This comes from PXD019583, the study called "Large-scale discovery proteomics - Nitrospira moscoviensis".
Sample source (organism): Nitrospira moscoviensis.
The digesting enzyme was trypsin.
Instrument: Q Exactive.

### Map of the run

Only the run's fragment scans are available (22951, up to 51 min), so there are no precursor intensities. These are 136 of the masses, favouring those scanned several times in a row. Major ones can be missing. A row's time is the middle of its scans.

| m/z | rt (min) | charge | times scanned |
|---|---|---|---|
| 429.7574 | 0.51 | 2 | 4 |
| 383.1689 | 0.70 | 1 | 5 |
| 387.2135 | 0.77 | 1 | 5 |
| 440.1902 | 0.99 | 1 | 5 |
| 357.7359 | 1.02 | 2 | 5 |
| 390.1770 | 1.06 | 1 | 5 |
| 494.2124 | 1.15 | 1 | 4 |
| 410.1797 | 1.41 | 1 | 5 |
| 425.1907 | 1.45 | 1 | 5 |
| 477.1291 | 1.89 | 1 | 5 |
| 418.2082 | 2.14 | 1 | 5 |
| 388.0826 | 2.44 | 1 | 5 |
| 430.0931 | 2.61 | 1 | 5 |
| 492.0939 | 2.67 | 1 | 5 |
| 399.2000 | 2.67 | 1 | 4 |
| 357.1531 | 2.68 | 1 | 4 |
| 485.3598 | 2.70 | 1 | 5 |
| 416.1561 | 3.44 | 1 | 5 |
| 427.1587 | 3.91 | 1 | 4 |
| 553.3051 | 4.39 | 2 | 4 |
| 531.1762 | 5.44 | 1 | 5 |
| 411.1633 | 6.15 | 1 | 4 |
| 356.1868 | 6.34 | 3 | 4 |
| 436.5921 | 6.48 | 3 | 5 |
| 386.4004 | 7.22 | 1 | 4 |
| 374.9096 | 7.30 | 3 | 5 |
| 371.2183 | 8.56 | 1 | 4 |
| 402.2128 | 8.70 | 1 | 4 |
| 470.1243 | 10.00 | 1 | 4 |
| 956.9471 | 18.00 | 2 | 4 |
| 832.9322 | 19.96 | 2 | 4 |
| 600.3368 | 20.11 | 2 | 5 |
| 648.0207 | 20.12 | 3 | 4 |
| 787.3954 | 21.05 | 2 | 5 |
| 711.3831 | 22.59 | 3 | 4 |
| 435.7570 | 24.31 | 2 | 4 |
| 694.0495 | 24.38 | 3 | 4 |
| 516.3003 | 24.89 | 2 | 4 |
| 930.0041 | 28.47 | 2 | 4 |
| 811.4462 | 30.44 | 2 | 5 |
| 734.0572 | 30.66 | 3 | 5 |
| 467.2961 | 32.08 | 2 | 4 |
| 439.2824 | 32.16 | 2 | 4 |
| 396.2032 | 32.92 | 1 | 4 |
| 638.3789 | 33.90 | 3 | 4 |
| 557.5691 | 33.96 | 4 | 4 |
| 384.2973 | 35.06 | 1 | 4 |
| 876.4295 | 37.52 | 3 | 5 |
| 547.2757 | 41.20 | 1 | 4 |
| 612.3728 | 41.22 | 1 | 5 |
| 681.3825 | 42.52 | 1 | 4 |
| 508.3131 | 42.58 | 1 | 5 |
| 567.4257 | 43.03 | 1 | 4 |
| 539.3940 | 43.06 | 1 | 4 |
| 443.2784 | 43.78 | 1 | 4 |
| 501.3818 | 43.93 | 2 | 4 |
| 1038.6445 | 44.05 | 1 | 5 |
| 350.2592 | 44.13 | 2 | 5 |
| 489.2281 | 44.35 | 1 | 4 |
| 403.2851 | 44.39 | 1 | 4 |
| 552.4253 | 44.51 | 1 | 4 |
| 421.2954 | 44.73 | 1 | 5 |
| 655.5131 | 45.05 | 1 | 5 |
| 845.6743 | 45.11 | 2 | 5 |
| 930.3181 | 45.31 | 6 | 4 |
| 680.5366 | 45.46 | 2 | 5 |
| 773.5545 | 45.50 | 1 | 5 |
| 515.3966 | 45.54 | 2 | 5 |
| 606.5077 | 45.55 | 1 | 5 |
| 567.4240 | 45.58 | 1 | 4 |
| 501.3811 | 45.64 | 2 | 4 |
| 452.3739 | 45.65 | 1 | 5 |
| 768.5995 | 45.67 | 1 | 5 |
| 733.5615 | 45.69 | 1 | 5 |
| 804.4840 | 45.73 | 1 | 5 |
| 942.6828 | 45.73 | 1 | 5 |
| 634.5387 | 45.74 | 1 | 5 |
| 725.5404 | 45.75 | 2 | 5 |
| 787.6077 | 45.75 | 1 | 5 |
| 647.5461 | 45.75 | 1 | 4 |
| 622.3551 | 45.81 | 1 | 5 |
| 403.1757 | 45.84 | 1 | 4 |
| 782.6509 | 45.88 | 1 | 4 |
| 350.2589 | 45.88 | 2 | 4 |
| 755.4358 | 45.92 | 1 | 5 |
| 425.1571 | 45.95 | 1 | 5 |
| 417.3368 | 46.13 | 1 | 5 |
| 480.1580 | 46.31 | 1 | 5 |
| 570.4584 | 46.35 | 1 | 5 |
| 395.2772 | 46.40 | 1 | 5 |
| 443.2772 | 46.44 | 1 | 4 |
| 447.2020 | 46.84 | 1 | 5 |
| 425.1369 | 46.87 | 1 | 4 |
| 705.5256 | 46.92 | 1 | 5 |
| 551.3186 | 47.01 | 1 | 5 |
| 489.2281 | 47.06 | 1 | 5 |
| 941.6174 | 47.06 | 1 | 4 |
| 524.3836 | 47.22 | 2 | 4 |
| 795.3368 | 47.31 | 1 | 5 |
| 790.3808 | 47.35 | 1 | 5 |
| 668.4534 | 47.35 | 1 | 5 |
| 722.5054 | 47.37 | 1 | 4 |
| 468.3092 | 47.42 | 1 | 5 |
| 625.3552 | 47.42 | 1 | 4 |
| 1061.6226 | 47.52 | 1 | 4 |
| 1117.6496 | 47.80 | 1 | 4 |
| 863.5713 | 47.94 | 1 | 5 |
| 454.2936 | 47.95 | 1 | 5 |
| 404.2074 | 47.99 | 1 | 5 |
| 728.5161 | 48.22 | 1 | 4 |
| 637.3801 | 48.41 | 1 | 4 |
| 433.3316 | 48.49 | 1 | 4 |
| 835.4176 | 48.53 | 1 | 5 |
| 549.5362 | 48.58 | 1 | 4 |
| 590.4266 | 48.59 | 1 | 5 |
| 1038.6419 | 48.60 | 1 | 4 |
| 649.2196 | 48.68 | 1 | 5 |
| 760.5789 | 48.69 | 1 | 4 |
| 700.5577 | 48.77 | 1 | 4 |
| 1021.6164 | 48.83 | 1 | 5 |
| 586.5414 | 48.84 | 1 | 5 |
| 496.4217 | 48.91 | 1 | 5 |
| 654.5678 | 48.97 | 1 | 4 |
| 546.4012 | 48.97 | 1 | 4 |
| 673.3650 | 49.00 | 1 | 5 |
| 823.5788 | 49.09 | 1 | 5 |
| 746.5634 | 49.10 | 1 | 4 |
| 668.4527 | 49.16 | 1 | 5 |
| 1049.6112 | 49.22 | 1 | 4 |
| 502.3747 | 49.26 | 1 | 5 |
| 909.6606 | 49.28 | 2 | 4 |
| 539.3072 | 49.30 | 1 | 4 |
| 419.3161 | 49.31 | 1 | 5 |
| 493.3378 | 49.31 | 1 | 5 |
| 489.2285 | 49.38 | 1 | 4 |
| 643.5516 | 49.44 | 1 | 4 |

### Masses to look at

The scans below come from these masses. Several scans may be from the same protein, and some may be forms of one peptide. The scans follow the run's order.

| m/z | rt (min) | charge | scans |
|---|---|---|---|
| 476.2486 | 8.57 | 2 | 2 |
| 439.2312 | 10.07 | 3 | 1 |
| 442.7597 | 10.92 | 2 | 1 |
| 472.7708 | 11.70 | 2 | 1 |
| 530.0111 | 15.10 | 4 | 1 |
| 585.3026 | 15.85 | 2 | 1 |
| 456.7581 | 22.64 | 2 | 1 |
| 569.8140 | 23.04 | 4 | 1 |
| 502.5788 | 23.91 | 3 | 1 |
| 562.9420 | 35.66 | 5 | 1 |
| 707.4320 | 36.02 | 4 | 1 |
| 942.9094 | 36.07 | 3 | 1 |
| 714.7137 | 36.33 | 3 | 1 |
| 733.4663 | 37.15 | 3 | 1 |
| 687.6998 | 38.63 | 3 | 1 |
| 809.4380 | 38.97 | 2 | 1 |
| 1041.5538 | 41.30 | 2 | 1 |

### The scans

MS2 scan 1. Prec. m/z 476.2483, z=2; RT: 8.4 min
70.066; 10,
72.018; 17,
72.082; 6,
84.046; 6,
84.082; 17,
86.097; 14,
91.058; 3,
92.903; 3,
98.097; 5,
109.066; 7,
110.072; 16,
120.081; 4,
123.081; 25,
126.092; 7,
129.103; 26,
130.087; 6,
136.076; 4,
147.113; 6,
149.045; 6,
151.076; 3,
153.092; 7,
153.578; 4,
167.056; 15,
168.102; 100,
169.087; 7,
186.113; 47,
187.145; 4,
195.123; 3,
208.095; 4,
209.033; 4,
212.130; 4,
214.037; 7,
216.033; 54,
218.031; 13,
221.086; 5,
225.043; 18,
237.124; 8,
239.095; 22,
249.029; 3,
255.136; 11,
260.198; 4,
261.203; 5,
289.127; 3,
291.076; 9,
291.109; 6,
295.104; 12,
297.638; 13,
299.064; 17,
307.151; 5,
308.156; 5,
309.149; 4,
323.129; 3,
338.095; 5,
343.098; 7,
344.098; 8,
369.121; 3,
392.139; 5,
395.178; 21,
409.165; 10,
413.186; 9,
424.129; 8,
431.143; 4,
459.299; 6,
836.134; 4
Top hit: unidentified

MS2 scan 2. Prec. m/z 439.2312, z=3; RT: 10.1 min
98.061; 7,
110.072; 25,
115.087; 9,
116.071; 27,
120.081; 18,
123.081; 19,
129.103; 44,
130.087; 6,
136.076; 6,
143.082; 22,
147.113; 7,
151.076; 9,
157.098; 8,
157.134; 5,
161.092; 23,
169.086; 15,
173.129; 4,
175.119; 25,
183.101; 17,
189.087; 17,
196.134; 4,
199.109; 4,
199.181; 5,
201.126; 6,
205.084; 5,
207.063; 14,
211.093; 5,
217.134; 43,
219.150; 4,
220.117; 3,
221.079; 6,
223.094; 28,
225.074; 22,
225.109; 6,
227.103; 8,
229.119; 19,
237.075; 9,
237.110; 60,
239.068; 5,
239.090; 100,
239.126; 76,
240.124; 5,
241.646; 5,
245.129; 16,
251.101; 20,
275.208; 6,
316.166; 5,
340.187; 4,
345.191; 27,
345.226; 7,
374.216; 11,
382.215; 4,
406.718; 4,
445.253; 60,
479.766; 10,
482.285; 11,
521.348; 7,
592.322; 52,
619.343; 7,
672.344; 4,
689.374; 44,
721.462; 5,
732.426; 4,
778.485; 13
Top hit: unassigned

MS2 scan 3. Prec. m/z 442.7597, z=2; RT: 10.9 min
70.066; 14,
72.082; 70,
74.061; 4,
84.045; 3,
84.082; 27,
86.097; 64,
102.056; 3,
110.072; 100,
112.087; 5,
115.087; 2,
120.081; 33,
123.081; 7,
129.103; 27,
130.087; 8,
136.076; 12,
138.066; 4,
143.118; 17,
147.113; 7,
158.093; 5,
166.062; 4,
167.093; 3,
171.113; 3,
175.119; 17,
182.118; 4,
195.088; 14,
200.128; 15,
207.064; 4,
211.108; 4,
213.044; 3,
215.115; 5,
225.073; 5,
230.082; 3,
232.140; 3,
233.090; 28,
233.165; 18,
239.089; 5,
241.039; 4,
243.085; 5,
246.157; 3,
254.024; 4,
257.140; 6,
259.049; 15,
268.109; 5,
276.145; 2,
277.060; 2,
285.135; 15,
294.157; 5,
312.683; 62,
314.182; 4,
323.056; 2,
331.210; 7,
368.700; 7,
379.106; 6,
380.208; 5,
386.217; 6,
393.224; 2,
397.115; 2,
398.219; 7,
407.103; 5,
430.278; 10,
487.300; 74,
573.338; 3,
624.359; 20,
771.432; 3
Top hit: IFHGVVGR
Estimated confidence: 99%
Source protein: Protein TolQ (tolQ, A0A0K2GHI7)
Fragment matches: 175.119 y1, 232.140 y2, 331.210 y3, 430.278 y4, 487.300 y5, 624.359 y6, 312.683 y6^2, 771.432 y7, 386.217 y7^2, 398.219 b3, 158.093 y1-17, 215.115 y2-17, 314.182 y3-17, 380.208 b3-18, 233.165 a2, 167.093 HG-28 internal, 195.088 HG internal, 257.140 FH-28 internal, 285.135 FH internal, 294.157 HGV internal, 393.224 HGVV internal, 72.082 V immonium, 86.097 L/I immonium, 110.072 H immonium, 112.087 R-17 immonium, 120.081 F immonium

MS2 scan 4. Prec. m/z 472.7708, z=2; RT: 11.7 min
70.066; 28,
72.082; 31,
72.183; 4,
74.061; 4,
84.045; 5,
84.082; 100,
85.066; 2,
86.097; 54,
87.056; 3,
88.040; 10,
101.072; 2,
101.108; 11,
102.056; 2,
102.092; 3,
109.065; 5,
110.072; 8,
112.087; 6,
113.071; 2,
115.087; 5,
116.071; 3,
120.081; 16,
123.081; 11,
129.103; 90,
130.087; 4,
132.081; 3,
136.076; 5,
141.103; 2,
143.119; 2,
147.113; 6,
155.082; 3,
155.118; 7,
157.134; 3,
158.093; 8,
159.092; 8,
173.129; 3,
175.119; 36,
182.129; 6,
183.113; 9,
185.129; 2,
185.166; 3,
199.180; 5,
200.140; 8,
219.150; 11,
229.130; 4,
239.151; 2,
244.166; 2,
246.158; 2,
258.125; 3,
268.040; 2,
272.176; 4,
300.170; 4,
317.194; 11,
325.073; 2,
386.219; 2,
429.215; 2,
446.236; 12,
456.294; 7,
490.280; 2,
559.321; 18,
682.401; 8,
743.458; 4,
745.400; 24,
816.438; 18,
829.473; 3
Top hit: KAWLEAAR
Estimated confidence: 99%
Source protein: HicB-like antitoxin of toxin-antitoxin system domain-containing protein (NITMOv2_3925, A0A0K2GH75)
Fragment matches: 175.119 y1, 246.158 y2, 317.194 y3, 446.236 y4, 559.321 y5, 745.400 y6, 816.438 y7, 200.140 b2, 386.219 b3, 158.093 y1-17, 229.130 y2-17, 300.170 y3-17, 429.215 y4-17, 182.129 b2-18, 183.113 b2-17, 101.108 a1, 84.045 E-18 immonium, 84.082 K-17 immonium, 86.097 L/I immonium, 102.056 E immonium, 112.087 R-17 immonium, 159.092 W immonium

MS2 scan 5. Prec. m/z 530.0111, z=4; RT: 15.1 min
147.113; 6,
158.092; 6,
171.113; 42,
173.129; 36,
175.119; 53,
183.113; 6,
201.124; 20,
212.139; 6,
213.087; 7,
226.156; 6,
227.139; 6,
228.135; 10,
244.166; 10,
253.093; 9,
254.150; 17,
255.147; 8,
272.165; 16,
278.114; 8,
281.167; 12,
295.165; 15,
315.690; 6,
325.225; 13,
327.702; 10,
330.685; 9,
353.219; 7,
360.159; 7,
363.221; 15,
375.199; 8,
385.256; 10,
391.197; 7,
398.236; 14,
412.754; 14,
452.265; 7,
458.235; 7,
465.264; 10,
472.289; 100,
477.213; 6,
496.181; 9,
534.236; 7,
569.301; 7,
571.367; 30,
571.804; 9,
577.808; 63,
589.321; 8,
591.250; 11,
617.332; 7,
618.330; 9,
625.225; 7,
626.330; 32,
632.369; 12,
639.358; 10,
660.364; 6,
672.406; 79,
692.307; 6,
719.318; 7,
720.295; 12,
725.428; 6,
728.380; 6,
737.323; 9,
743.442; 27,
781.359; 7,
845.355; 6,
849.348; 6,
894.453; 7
Top hit: QLHDGGEEPPFDRHVVER
Estimated confidence: 90%
Source protein: Protein TolQ (tolQ, A0A0K2GHI7)
Fragment matches: 175.119 y1, 639.358 y5, 398.236 y6^2, 577.808 y9^2, 626.330 y10^2, 737.323 b7, 158.092 y1-17, 617.332 y10-18^2, 477.213 b4-17, 534.236 b5-17, 591.250 b6-17, 719.318 b7-18, 720.295 b7-17, 360.159 b7-18^2

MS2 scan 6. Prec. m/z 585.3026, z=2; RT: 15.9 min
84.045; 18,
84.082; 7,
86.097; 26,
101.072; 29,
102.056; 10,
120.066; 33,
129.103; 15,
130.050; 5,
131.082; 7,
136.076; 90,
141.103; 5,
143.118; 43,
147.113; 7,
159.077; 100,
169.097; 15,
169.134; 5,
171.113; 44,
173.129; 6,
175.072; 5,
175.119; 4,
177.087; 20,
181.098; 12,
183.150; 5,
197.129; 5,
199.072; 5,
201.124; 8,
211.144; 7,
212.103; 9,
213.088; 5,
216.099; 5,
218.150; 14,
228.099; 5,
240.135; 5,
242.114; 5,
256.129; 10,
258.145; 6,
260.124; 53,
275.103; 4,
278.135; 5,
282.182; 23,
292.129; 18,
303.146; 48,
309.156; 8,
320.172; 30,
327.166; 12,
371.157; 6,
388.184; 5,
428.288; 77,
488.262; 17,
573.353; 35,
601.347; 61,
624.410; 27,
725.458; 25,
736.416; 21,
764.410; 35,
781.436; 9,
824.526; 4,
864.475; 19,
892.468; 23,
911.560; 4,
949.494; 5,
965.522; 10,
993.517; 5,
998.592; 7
Top hit: YRPAIYQTGT
Estimated confidence: 99%
Source protein: HicB-like antitoxin of toxin-antitoxin system domain-containing protein (NITMOv2_3925, A0A0K2GH75)
Fragment matches: 120.066 y1, 177.087 y2, 278.135 y3, 320.172 b2, 488.262 b4, 601.347 b5, 764.410 b6, 892.468 b7, 993.517 b8, 102.056 y1-18, 159.077 y2-18, 260.124 y3-18, 388.184 y4-18, 303.146 b2-17, 573.353 a5, 736.416 a6, 864.475 a7, 965.522 a8, 141.103 PA-28 internal, 169.097 PA internal, 282.182 PAI internal, 292.129 YQ internal, 84.045 Q-17 immonium, 86.097 L/I immonium, 101.072 Q immonium, 136.076 Y immonium
Probably mixed in: VASSVTPVPLAK [z=2] - 147.113 y1, 171.113 b2, 218.150 y2, 258.145 b3, 428.288 y4, 624.410 y6, 725.458 y7, 824.526 y8, 911.560 y9, 998.592 y10

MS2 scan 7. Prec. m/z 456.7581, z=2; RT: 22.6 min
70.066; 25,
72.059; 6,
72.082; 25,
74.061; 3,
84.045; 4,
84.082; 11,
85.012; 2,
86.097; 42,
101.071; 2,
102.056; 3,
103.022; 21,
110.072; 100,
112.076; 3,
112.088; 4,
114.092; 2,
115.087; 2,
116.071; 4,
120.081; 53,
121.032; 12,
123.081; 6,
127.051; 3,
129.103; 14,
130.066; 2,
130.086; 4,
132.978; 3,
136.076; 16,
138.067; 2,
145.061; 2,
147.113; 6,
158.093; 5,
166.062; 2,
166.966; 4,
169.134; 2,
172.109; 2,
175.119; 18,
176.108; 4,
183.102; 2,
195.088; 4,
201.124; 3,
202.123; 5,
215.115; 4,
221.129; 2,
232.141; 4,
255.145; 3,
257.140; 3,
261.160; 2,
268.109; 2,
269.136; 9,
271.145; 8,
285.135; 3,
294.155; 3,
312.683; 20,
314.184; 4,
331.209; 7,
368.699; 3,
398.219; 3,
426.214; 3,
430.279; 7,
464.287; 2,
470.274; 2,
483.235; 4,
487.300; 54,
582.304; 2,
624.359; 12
Relative to scan 3, this peptide measures about 28.00 Da heavier. The peaks in common include scan 3's y1, y2, y3, y4, y5, y6 and y6^2. Moved by the same mass: that scan's b3 to 426.214.
Top hit: [Formyl]-IFHGVVGR
Estimated confidence: 90%
Source protein: Protein TolQ (tolQ, A0A0K2GHI7)
Fragment matches: 175.119 y1, 232.141 y2, 331.209 y3, 430.279 y4, 487.300 y5, 624.359 y6, 312.683 y6^2, 426.214 b3, 483.235 b4, 582.304 b5, 158.093 y1-17, 215.115 y2-17, 314.184 y3-17, 470.274 y5-17, 271.145 b2-18, 114.092 a1, 261.160 a2, 398.219 a3, 195.088 HG internal, 257.140 FH-28 internal, 285.135 FH internal, 294.155 HGV internal, 72.082 V immonium, 86.097 L/I immonium, 110.072 H immonium, 112.088 R-17 immonium, 120.081 F immonium

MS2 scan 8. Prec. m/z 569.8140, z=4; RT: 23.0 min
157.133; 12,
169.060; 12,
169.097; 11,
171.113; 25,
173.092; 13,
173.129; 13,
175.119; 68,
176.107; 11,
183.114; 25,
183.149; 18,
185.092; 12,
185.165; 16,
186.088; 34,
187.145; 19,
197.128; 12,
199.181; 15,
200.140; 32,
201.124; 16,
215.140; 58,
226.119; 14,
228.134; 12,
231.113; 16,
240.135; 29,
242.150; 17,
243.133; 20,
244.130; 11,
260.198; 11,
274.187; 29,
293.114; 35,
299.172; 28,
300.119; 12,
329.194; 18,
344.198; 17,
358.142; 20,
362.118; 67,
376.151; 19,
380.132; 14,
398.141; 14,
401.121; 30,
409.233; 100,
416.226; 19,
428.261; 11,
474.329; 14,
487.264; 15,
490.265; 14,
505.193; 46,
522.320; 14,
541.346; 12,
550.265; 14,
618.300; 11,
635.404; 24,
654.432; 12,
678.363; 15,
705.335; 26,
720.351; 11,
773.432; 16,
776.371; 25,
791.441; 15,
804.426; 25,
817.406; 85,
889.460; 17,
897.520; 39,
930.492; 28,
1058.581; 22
Top hit: IGQVSALPSDLHKIPTESEVR
Estimated confidence: 99%
Source protein: KOW domain-containing protein (NITMOv2_3301, A0A0K2GFR2)
Fragment matches: 175.119 y1, 274.187 y2, 490.265 y4, 720.351 y6, 817.406 y7, 930.492 y8, 1058.581 y9, 804.426 y14^2, 171.113 b2, 299.172 b3, 300.119 PSD internal, 550.265 PSDLH internal, 678.363 PSDLHK internal

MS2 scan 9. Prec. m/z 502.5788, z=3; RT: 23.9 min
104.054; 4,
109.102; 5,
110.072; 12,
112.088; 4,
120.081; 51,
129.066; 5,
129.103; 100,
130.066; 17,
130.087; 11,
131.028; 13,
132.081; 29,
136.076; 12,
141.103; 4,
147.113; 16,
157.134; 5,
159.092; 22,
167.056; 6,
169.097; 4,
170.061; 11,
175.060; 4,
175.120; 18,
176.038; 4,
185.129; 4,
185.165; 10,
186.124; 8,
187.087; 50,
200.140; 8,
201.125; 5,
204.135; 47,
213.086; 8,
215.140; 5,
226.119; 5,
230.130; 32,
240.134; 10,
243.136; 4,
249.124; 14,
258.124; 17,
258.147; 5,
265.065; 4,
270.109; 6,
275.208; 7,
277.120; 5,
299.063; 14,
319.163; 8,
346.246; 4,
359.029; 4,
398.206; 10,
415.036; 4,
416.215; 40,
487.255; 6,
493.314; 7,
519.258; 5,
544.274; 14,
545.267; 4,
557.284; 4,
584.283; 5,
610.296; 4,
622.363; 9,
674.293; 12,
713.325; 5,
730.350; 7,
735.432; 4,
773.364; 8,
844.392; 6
Top hit: AWFEKNWGAPDGK
Estimated confidence: 99%
Source protein: Lipoprotein (NITMOv2_0409, A0A0K2G7D5)
Fragment matches: 147.113 y1, 204.135 y2, 319.163 y3, 416.215 y4, 487.255 y5, 544.274 y6, 730.350 y7, 844.392 y8, 258.124 b2, 129.103 y1-18, 130.087 y1-17, 186.124 y2-18, 398.206 y4-18, 713.325 y7-17, 230.130 a2, 226.119 GAP internal, 270.109 PDG internal, 519.258 FEKN internal, 120.081 F immonium, 159.092 W immonium

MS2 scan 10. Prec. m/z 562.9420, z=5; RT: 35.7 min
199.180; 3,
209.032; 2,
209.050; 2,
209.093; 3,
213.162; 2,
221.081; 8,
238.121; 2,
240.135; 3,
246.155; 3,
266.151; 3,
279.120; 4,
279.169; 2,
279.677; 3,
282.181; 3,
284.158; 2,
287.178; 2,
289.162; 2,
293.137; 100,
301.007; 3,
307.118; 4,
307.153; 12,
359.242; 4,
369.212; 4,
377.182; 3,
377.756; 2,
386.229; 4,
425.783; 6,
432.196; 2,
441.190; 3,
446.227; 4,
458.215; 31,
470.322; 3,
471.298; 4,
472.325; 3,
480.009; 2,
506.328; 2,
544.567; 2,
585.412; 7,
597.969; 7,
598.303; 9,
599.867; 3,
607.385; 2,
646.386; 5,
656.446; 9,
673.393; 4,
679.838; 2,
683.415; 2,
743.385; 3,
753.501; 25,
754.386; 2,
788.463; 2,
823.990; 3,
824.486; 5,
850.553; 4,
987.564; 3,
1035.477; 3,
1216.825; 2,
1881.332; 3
Top hit: ALKGQIDKIAHSTLLGLSNPPAILLAR
Estimated confidence: 90%
Source protein: Adenosylmethionine-8-amino-7-oxononanoate aminotransferase (bioA, A0A0K2GFS8)
Fragment matches: 246.155 y2, 359.242 y3, 472.325 y4, 585.412 y5, 656.446 y6, 753.501 y7, 850.553 y8, 425.783 y8^2, 823.990 b16^2, 673.393 b13-18^2, 824.486 b16^2 13C

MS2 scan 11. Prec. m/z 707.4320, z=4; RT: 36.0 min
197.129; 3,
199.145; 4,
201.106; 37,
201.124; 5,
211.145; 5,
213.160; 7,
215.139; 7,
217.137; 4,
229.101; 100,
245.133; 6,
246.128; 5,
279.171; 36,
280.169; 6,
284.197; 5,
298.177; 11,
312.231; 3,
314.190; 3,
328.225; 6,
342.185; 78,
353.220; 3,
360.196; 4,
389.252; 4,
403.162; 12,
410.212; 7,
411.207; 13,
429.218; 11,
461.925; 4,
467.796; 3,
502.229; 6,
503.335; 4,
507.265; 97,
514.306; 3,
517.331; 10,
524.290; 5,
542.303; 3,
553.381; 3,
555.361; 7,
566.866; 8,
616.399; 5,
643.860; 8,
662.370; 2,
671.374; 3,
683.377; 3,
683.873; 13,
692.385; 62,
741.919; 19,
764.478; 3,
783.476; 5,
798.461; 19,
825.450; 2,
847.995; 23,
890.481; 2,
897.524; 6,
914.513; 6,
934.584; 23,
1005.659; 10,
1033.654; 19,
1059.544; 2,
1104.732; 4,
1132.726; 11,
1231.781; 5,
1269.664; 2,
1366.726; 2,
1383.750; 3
Top hit: GLLIRPLGNVVVLVPPLSVSREELTR
Estimated confidence: 90%
Source protein: Adenosylmethionine-8-amino-7-oxononanoate aminotransferase (bioA, A0A0K2GFS8)
Fragment matches: 389.252 y3, 643.860 y11^2, 1383.750 y12, 692.385 y12^2, 461.925 y12^3, 741.919 y13^2, 798.461 y14^2, 847.995 y15^2, 897.524 y16^2, 284.197 b3, 553.381 b5, 934.584 b9, 467.796 b9^2, 1033.654 b10, 517.331 b10^2, 1132.726 b11, 566.866 b11^2, 1231.781 b12, 616.399 b12^2, 1059.544 y9-17, 1366.726 y12-17, 683.377 y12-18^2, 683.873 y12-17^2, 1005.659 a10, 1104.732 a11, 298.177 PLS internal, 312.231 VVL internal, 502.229 SREE internal

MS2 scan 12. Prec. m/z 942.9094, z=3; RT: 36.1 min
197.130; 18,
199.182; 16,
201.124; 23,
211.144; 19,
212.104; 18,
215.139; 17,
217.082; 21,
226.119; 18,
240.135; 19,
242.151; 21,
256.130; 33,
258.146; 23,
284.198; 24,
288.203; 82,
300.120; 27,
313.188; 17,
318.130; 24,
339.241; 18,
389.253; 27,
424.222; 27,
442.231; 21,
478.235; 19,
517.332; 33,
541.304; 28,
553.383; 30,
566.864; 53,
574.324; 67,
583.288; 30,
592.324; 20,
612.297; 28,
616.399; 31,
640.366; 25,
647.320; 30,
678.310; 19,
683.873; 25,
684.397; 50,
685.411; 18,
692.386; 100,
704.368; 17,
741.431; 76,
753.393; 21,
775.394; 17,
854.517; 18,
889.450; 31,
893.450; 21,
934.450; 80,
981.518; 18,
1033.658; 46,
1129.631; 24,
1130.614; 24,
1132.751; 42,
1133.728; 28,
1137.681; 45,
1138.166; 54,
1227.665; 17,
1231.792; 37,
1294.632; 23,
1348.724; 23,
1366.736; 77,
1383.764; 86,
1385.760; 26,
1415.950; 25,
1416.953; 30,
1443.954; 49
The same neutral mass as scan 11, at another charge and at about the same time. Recurring here: scan 11's b10, b10^2, b11^2, b12, b12^2, y3, y12 and y12^2.
Top hit: GLLIRPLGNVVVLVPPLSVSREELTR
Estimated confidence: 90%
Source protein: Adenosylmethionine-8-amino-7-oxononanoate aminotransferase (bioA, A0A0K2GFS8)
Fragment matches: 389.253 y3, 1383.764 y12, 692.386 y12^2, 1137.681 y21^2, 284.198 b3, 553.383 b5, 1033.658 b10, 517.332 b10^2, 566.864 b11^2, 1231.792 b12, 616.399 b12^2, 1443.954 b14, 1366.736 y12-17, 683.873 y12-17^2, 1415.950 a14, 313.188 NVV internal, 1416.953 a14 13C

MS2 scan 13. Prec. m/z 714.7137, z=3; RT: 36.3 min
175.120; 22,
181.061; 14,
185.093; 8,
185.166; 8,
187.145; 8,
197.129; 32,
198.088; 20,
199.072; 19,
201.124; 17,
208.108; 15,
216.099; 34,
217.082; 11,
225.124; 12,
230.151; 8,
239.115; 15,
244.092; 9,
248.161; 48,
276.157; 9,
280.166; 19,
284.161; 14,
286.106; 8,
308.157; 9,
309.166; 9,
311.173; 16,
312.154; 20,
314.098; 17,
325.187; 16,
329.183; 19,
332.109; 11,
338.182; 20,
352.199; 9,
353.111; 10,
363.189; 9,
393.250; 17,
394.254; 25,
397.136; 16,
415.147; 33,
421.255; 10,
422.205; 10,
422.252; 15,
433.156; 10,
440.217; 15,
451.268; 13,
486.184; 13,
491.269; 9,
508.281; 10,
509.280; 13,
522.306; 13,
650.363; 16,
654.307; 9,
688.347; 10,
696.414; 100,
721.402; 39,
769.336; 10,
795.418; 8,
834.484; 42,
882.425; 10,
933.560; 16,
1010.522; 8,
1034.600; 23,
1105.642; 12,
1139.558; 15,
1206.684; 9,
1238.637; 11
Top hit: [Gln->pyro-Glu]-QLSQILTHVEKLDQYDTK
Estimated confidence: 90%
Source protein: Aspartyl/glutamyl-tRNA(Asn/Gln) amidotransferase subunit C (gatC, A0A0K2GFV1)
Fragment matches: 248.161 y2, 363.189 y3, 654.307 y5, 769.336 y6, 882.425 y7, 1010.522 y8, 1139.558 y9, 1238.637 y10, 688.347 y11^2, 795.418 y13^2, 225.124 b2, 312.154 b3, 440.217 b4, 230.151 y2-18, 422.205 b4-18, 197.129 a2, 284.161 a3, 311.173 LSQ-18 internal, 329.183 LSQ internal, 338.182 THV internal, 352.199 LTH internal, 451.268 LTHV internal

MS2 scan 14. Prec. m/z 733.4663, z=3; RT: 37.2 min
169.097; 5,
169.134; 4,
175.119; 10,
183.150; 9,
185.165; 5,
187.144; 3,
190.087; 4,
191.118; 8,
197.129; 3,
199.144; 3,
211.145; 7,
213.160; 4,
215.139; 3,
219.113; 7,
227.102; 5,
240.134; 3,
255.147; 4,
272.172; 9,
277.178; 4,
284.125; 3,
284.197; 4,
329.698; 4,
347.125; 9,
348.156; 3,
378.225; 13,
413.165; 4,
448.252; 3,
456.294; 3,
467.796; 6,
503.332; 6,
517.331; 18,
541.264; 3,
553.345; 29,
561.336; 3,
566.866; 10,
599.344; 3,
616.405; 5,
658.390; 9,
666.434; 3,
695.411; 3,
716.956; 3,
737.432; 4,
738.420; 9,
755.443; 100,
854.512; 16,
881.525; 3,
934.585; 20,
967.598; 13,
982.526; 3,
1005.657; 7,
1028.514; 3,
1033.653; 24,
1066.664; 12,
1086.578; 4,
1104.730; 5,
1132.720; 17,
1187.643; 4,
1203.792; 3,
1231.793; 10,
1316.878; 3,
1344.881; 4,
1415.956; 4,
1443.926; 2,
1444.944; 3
Compared with scan 11, this peptide measures about 628.32 Da lighter. Recurring here: scan 11's b9, b9^2, b10, b10^2, b11, b11^2, b12 and b12^2. Moved by the same mass, divided by the ion's charge: scan 11's y11^2 to 329.698 (y6^2 here), y12 to 755.443 (y7 here), y12^2 to 378.225 (y7^2 here).
Top hit: GLLIRPLGNVVVLVPPLSVSR
Estimated confidence: 99%
Source protein: Adenosylmethionine-8-amino-7-oxononanoate aminotransferase (bioA, A0A0K2GFS8)
Fragment matches: 175.119 y1, 448.252 y4, 561.336 y5, 658.390 y6, 329.698 y6^2, 755.443 y7, 378.225 y7^2, 854.512 y8, 967.598 y9, 1066.664 y10, 284.197 b3, 934.585 b9, 467.796 b9^2, 1033.653 b10, 517.331 b10^2, 1132.720 b11, 566.866 b11^2, 1231.793 b12, 616.405 b12^2, 1344.881 b13, 737.432 y7-18, 738.420 y7-17, 1005.657 a10, 1104.730 a11, 1203.792 a12, 1316.878 a13, 169.134 VP-28 internal, 183.150 PL-28 internal, 185.165 VL-28 internal, 197.129 VP internal, 199.144 VV internal, 211.145 PL internal, 213.160 VL internal

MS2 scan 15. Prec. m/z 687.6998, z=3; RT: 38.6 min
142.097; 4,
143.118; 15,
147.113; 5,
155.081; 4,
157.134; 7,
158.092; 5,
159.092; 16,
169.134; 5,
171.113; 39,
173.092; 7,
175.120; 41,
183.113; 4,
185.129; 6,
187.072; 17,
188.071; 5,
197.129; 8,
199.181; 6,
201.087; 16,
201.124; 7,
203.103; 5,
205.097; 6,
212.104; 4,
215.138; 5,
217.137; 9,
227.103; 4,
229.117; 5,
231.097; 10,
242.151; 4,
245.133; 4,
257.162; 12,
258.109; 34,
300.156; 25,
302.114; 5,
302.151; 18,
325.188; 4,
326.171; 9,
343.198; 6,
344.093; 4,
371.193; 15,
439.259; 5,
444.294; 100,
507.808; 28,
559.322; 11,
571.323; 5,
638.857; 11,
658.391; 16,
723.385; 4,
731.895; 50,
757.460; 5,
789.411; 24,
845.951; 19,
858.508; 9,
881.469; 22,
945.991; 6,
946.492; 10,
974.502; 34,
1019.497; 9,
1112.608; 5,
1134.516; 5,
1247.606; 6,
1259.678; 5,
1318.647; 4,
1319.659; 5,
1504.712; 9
Top hit: LGEALDWFDRTVVDGIVR
Estimated confidence: 99%
Source protein: NADH-quinone oxidoreductase, membrane subunit L (nuoL, A0A0K2G6W3)
Fragment matches: 175.120 y1, 444.294 y4, 559.322 y5, 658.391 y6, 757.460 y7, 858.508 y8, 507.808 y9^2, 638.857 y11^2, 731.895 y12^2, 789.411 y13^2, 845.951 y14^2, 881.469 y15^2, 945.991 y16^2, 974.502 y17^2, 171.113 b2, 300.156 b3, 371.193 b4, 158.092 y1-17, 257.162 y2-17, 1112.608 y10-17, 1259.678 y11-17, 723.385 y12-17^2, 143.118 a2, 343.198 a4, 157.134 AL-28 internal, 173.092 EA-28 internal, 183.113 TV-18 internal, 185.129 AL internal, 187.072 GE internal, 201.087 EA internal, 201.124 TV internal, 229.117 LD internal, 258.109 GEA internal, 302.114 DW internal, 159.092 W immonium, 946.492 y16^2 13C

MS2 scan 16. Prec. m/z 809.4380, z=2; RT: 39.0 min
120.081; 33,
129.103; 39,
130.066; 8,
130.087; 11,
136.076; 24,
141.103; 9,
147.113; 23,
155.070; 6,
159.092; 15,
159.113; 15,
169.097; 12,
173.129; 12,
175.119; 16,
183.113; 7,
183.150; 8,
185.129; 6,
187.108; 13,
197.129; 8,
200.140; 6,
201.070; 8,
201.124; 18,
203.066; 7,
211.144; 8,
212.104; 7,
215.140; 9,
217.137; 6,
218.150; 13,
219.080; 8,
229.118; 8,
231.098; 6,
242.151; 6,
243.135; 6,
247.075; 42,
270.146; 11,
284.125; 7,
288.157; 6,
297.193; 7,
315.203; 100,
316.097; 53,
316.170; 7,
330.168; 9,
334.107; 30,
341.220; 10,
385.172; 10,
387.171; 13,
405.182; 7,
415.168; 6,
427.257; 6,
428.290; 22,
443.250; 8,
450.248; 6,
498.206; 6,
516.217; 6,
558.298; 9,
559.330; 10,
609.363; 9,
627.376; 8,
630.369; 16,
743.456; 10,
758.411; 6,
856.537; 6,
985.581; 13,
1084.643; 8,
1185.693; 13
Top hit: MDSVTVELLAMLPAK
Estimated confidence: 99%
Source protein: Protein TolQ (tolQ, A0A0K2GHI7)
Fragment matches: 147.113 y1, 218.150 y2, 315.203 y3, 428.290 y4, 559.330 y5, 630.369 y6, 743.456 y7, 856.537 y8, 985.581 y9, 1084.643 y10, 1185.693 y11, 247.075 b2, 334.107 b3, 129.103 y1-18, 130.087 y1-17, 200.140 y2-18, 201.124 y2-17, 297.193 y3-18, 316.097 b3-18, 415.168 b4-18, 516.217 b5-18, 219.080 a2, 141.103 PA-28 internal, 159.113 SV-28 internal, 169.097 PA internal, 183.150 LP-28 internal, 185.129 LA internal, 187.108 SV internal, 203.066 DS internal, 211.144 LP internal, 215.140 EL-28 internal, 229.118 VE internal, 243.135 EL internal, 270.146 SVT-18 internal, 288.157 SVT internal, 316.170 LAM internal, 330.168 TVE internal, 427.257 ELLA internal, 443.250 TVEL internal

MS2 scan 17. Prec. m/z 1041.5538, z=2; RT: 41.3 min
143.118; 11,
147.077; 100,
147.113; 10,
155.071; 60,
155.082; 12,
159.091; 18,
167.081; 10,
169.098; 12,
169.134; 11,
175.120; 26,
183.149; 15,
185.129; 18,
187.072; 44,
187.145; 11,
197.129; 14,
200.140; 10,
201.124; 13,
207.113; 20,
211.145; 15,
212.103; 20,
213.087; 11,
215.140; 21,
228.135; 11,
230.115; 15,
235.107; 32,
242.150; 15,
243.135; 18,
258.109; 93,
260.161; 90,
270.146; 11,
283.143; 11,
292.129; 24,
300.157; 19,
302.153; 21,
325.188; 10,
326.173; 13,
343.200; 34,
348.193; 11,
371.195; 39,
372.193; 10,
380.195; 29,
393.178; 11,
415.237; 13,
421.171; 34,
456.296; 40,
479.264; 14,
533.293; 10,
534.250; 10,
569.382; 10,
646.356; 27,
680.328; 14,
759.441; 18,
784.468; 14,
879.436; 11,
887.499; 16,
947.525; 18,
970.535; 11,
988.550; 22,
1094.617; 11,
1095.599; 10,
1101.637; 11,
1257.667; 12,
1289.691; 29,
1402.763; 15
Top hit: GEAIKFLQTIMGIYAGEIQ
Estimated confidence: 99%
Source protein: fructose-bisphosphate aldolase (fbaB, A0A0K2GFX6)
Fragment matches: 147.077 y1, 260.161 y2, 680.328 y6, 187.072 b2, 258.109 b3, 371.195 b4, 646.356 b6, 759.441 b7, 887.499 b8, 988.550 b9, 1101.637 b10, 1289.691 b12, 242.150 y2-18, 243.135 y2-17, 970.535 b9-18, 230.115 a3, 343.200 a4, 185.129 AI internal, 187.145 TI-28 internal, 197.129 TI-18 internal, 207.113 YA-28 internal, 215.140 TI internal, 235.107 YA internal, 292.129 YAG internal, 300.157 GEI internal, 302.153 IMG internal, 348.193 IYA internal, 415.237 IMGI internal, 421.171 YAGE internal

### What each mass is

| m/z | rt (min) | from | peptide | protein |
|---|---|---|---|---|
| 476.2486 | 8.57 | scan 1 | not assigned | - |
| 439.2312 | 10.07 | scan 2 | not assigned | - |
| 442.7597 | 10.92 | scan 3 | IFHGVVGR | tolQ |
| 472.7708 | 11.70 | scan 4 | KAWLEAAR | HicB-like antitoxin of toxin-antitoxin system domain-containing protein (A0A0K2GH75) |
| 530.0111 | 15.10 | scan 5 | QLHDGGEEPPFDRHVVER | tolQ |
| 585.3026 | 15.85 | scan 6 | YRPAIYQTGT | HicB-like antitoxin of toxin-antitoxin system domain-containing protein (A0A0K2GH75) |
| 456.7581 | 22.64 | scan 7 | [Formyl]-IFHGVVGR | tolQ |
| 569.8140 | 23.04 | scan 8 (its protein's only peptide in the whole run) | IGQVSALPSDLHKIPTESEVR | KOW domain-containing protein (A0A0K2GFR2) (rests on one peptide) |
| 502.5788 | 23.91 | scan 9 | AWFEKNWGAPDGK | Lipoprotein (A0A0K2G7D5) |
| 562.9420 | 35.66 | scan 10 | ALKGQIDKIAHSTLLGLSNPPAILLAR | bioA |
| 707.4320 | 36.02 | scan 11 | GLLIRPLGNVVVLVPPLSVSREELTR | bioA |
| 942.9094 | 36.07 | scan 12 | GLLIRPLGNVVVLVPPLSVSREELTR | bioA |
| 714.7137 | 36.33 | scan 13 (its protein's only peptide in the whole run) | [Gln->pyro-Glu]-QLSQILTHVEKLDQYDTK | gatC (rests on one peptide) |
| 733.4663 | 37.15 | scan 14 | GLLIRPLGNVVVLVPPLSVSR | bioA |
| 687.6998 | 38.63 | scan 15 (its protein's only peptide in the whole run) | LGEALDWFDRTVVDGIVR | nuoL (rests on one peptide) |
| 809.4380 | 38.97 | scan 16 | MDSVTVELLAMLPAK | tolQ |
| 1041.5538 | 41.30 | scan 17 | GEAIKFLQTIMGIYAGEIQ | fbaB |

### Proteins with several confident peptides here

- Scans 3, 5, 7 and 16: 3 peptides of Protein TolQ (tolQ, A0A0K2GHI7). These scans cover residues 80-87, 94-111 and 207-221 of its 231 residues.
- Scans 4 and 6: 2 peptides of HicB-like antitoxin of toxin-antitoxin system domain-containing protein (NITMOv2_3925, A0A0K2GH75). These scans cover residues 46-53 and 64-73 of its 73 residues.
- Scans 10, 11, 12 and 14: 3 peptides of Adenosylmethionine-8-amino-7-oxononanoate aminotransferase (bioA, A0A0K2GFS8). These scans cover residues 74-100 and 415-440 of its 455 residues.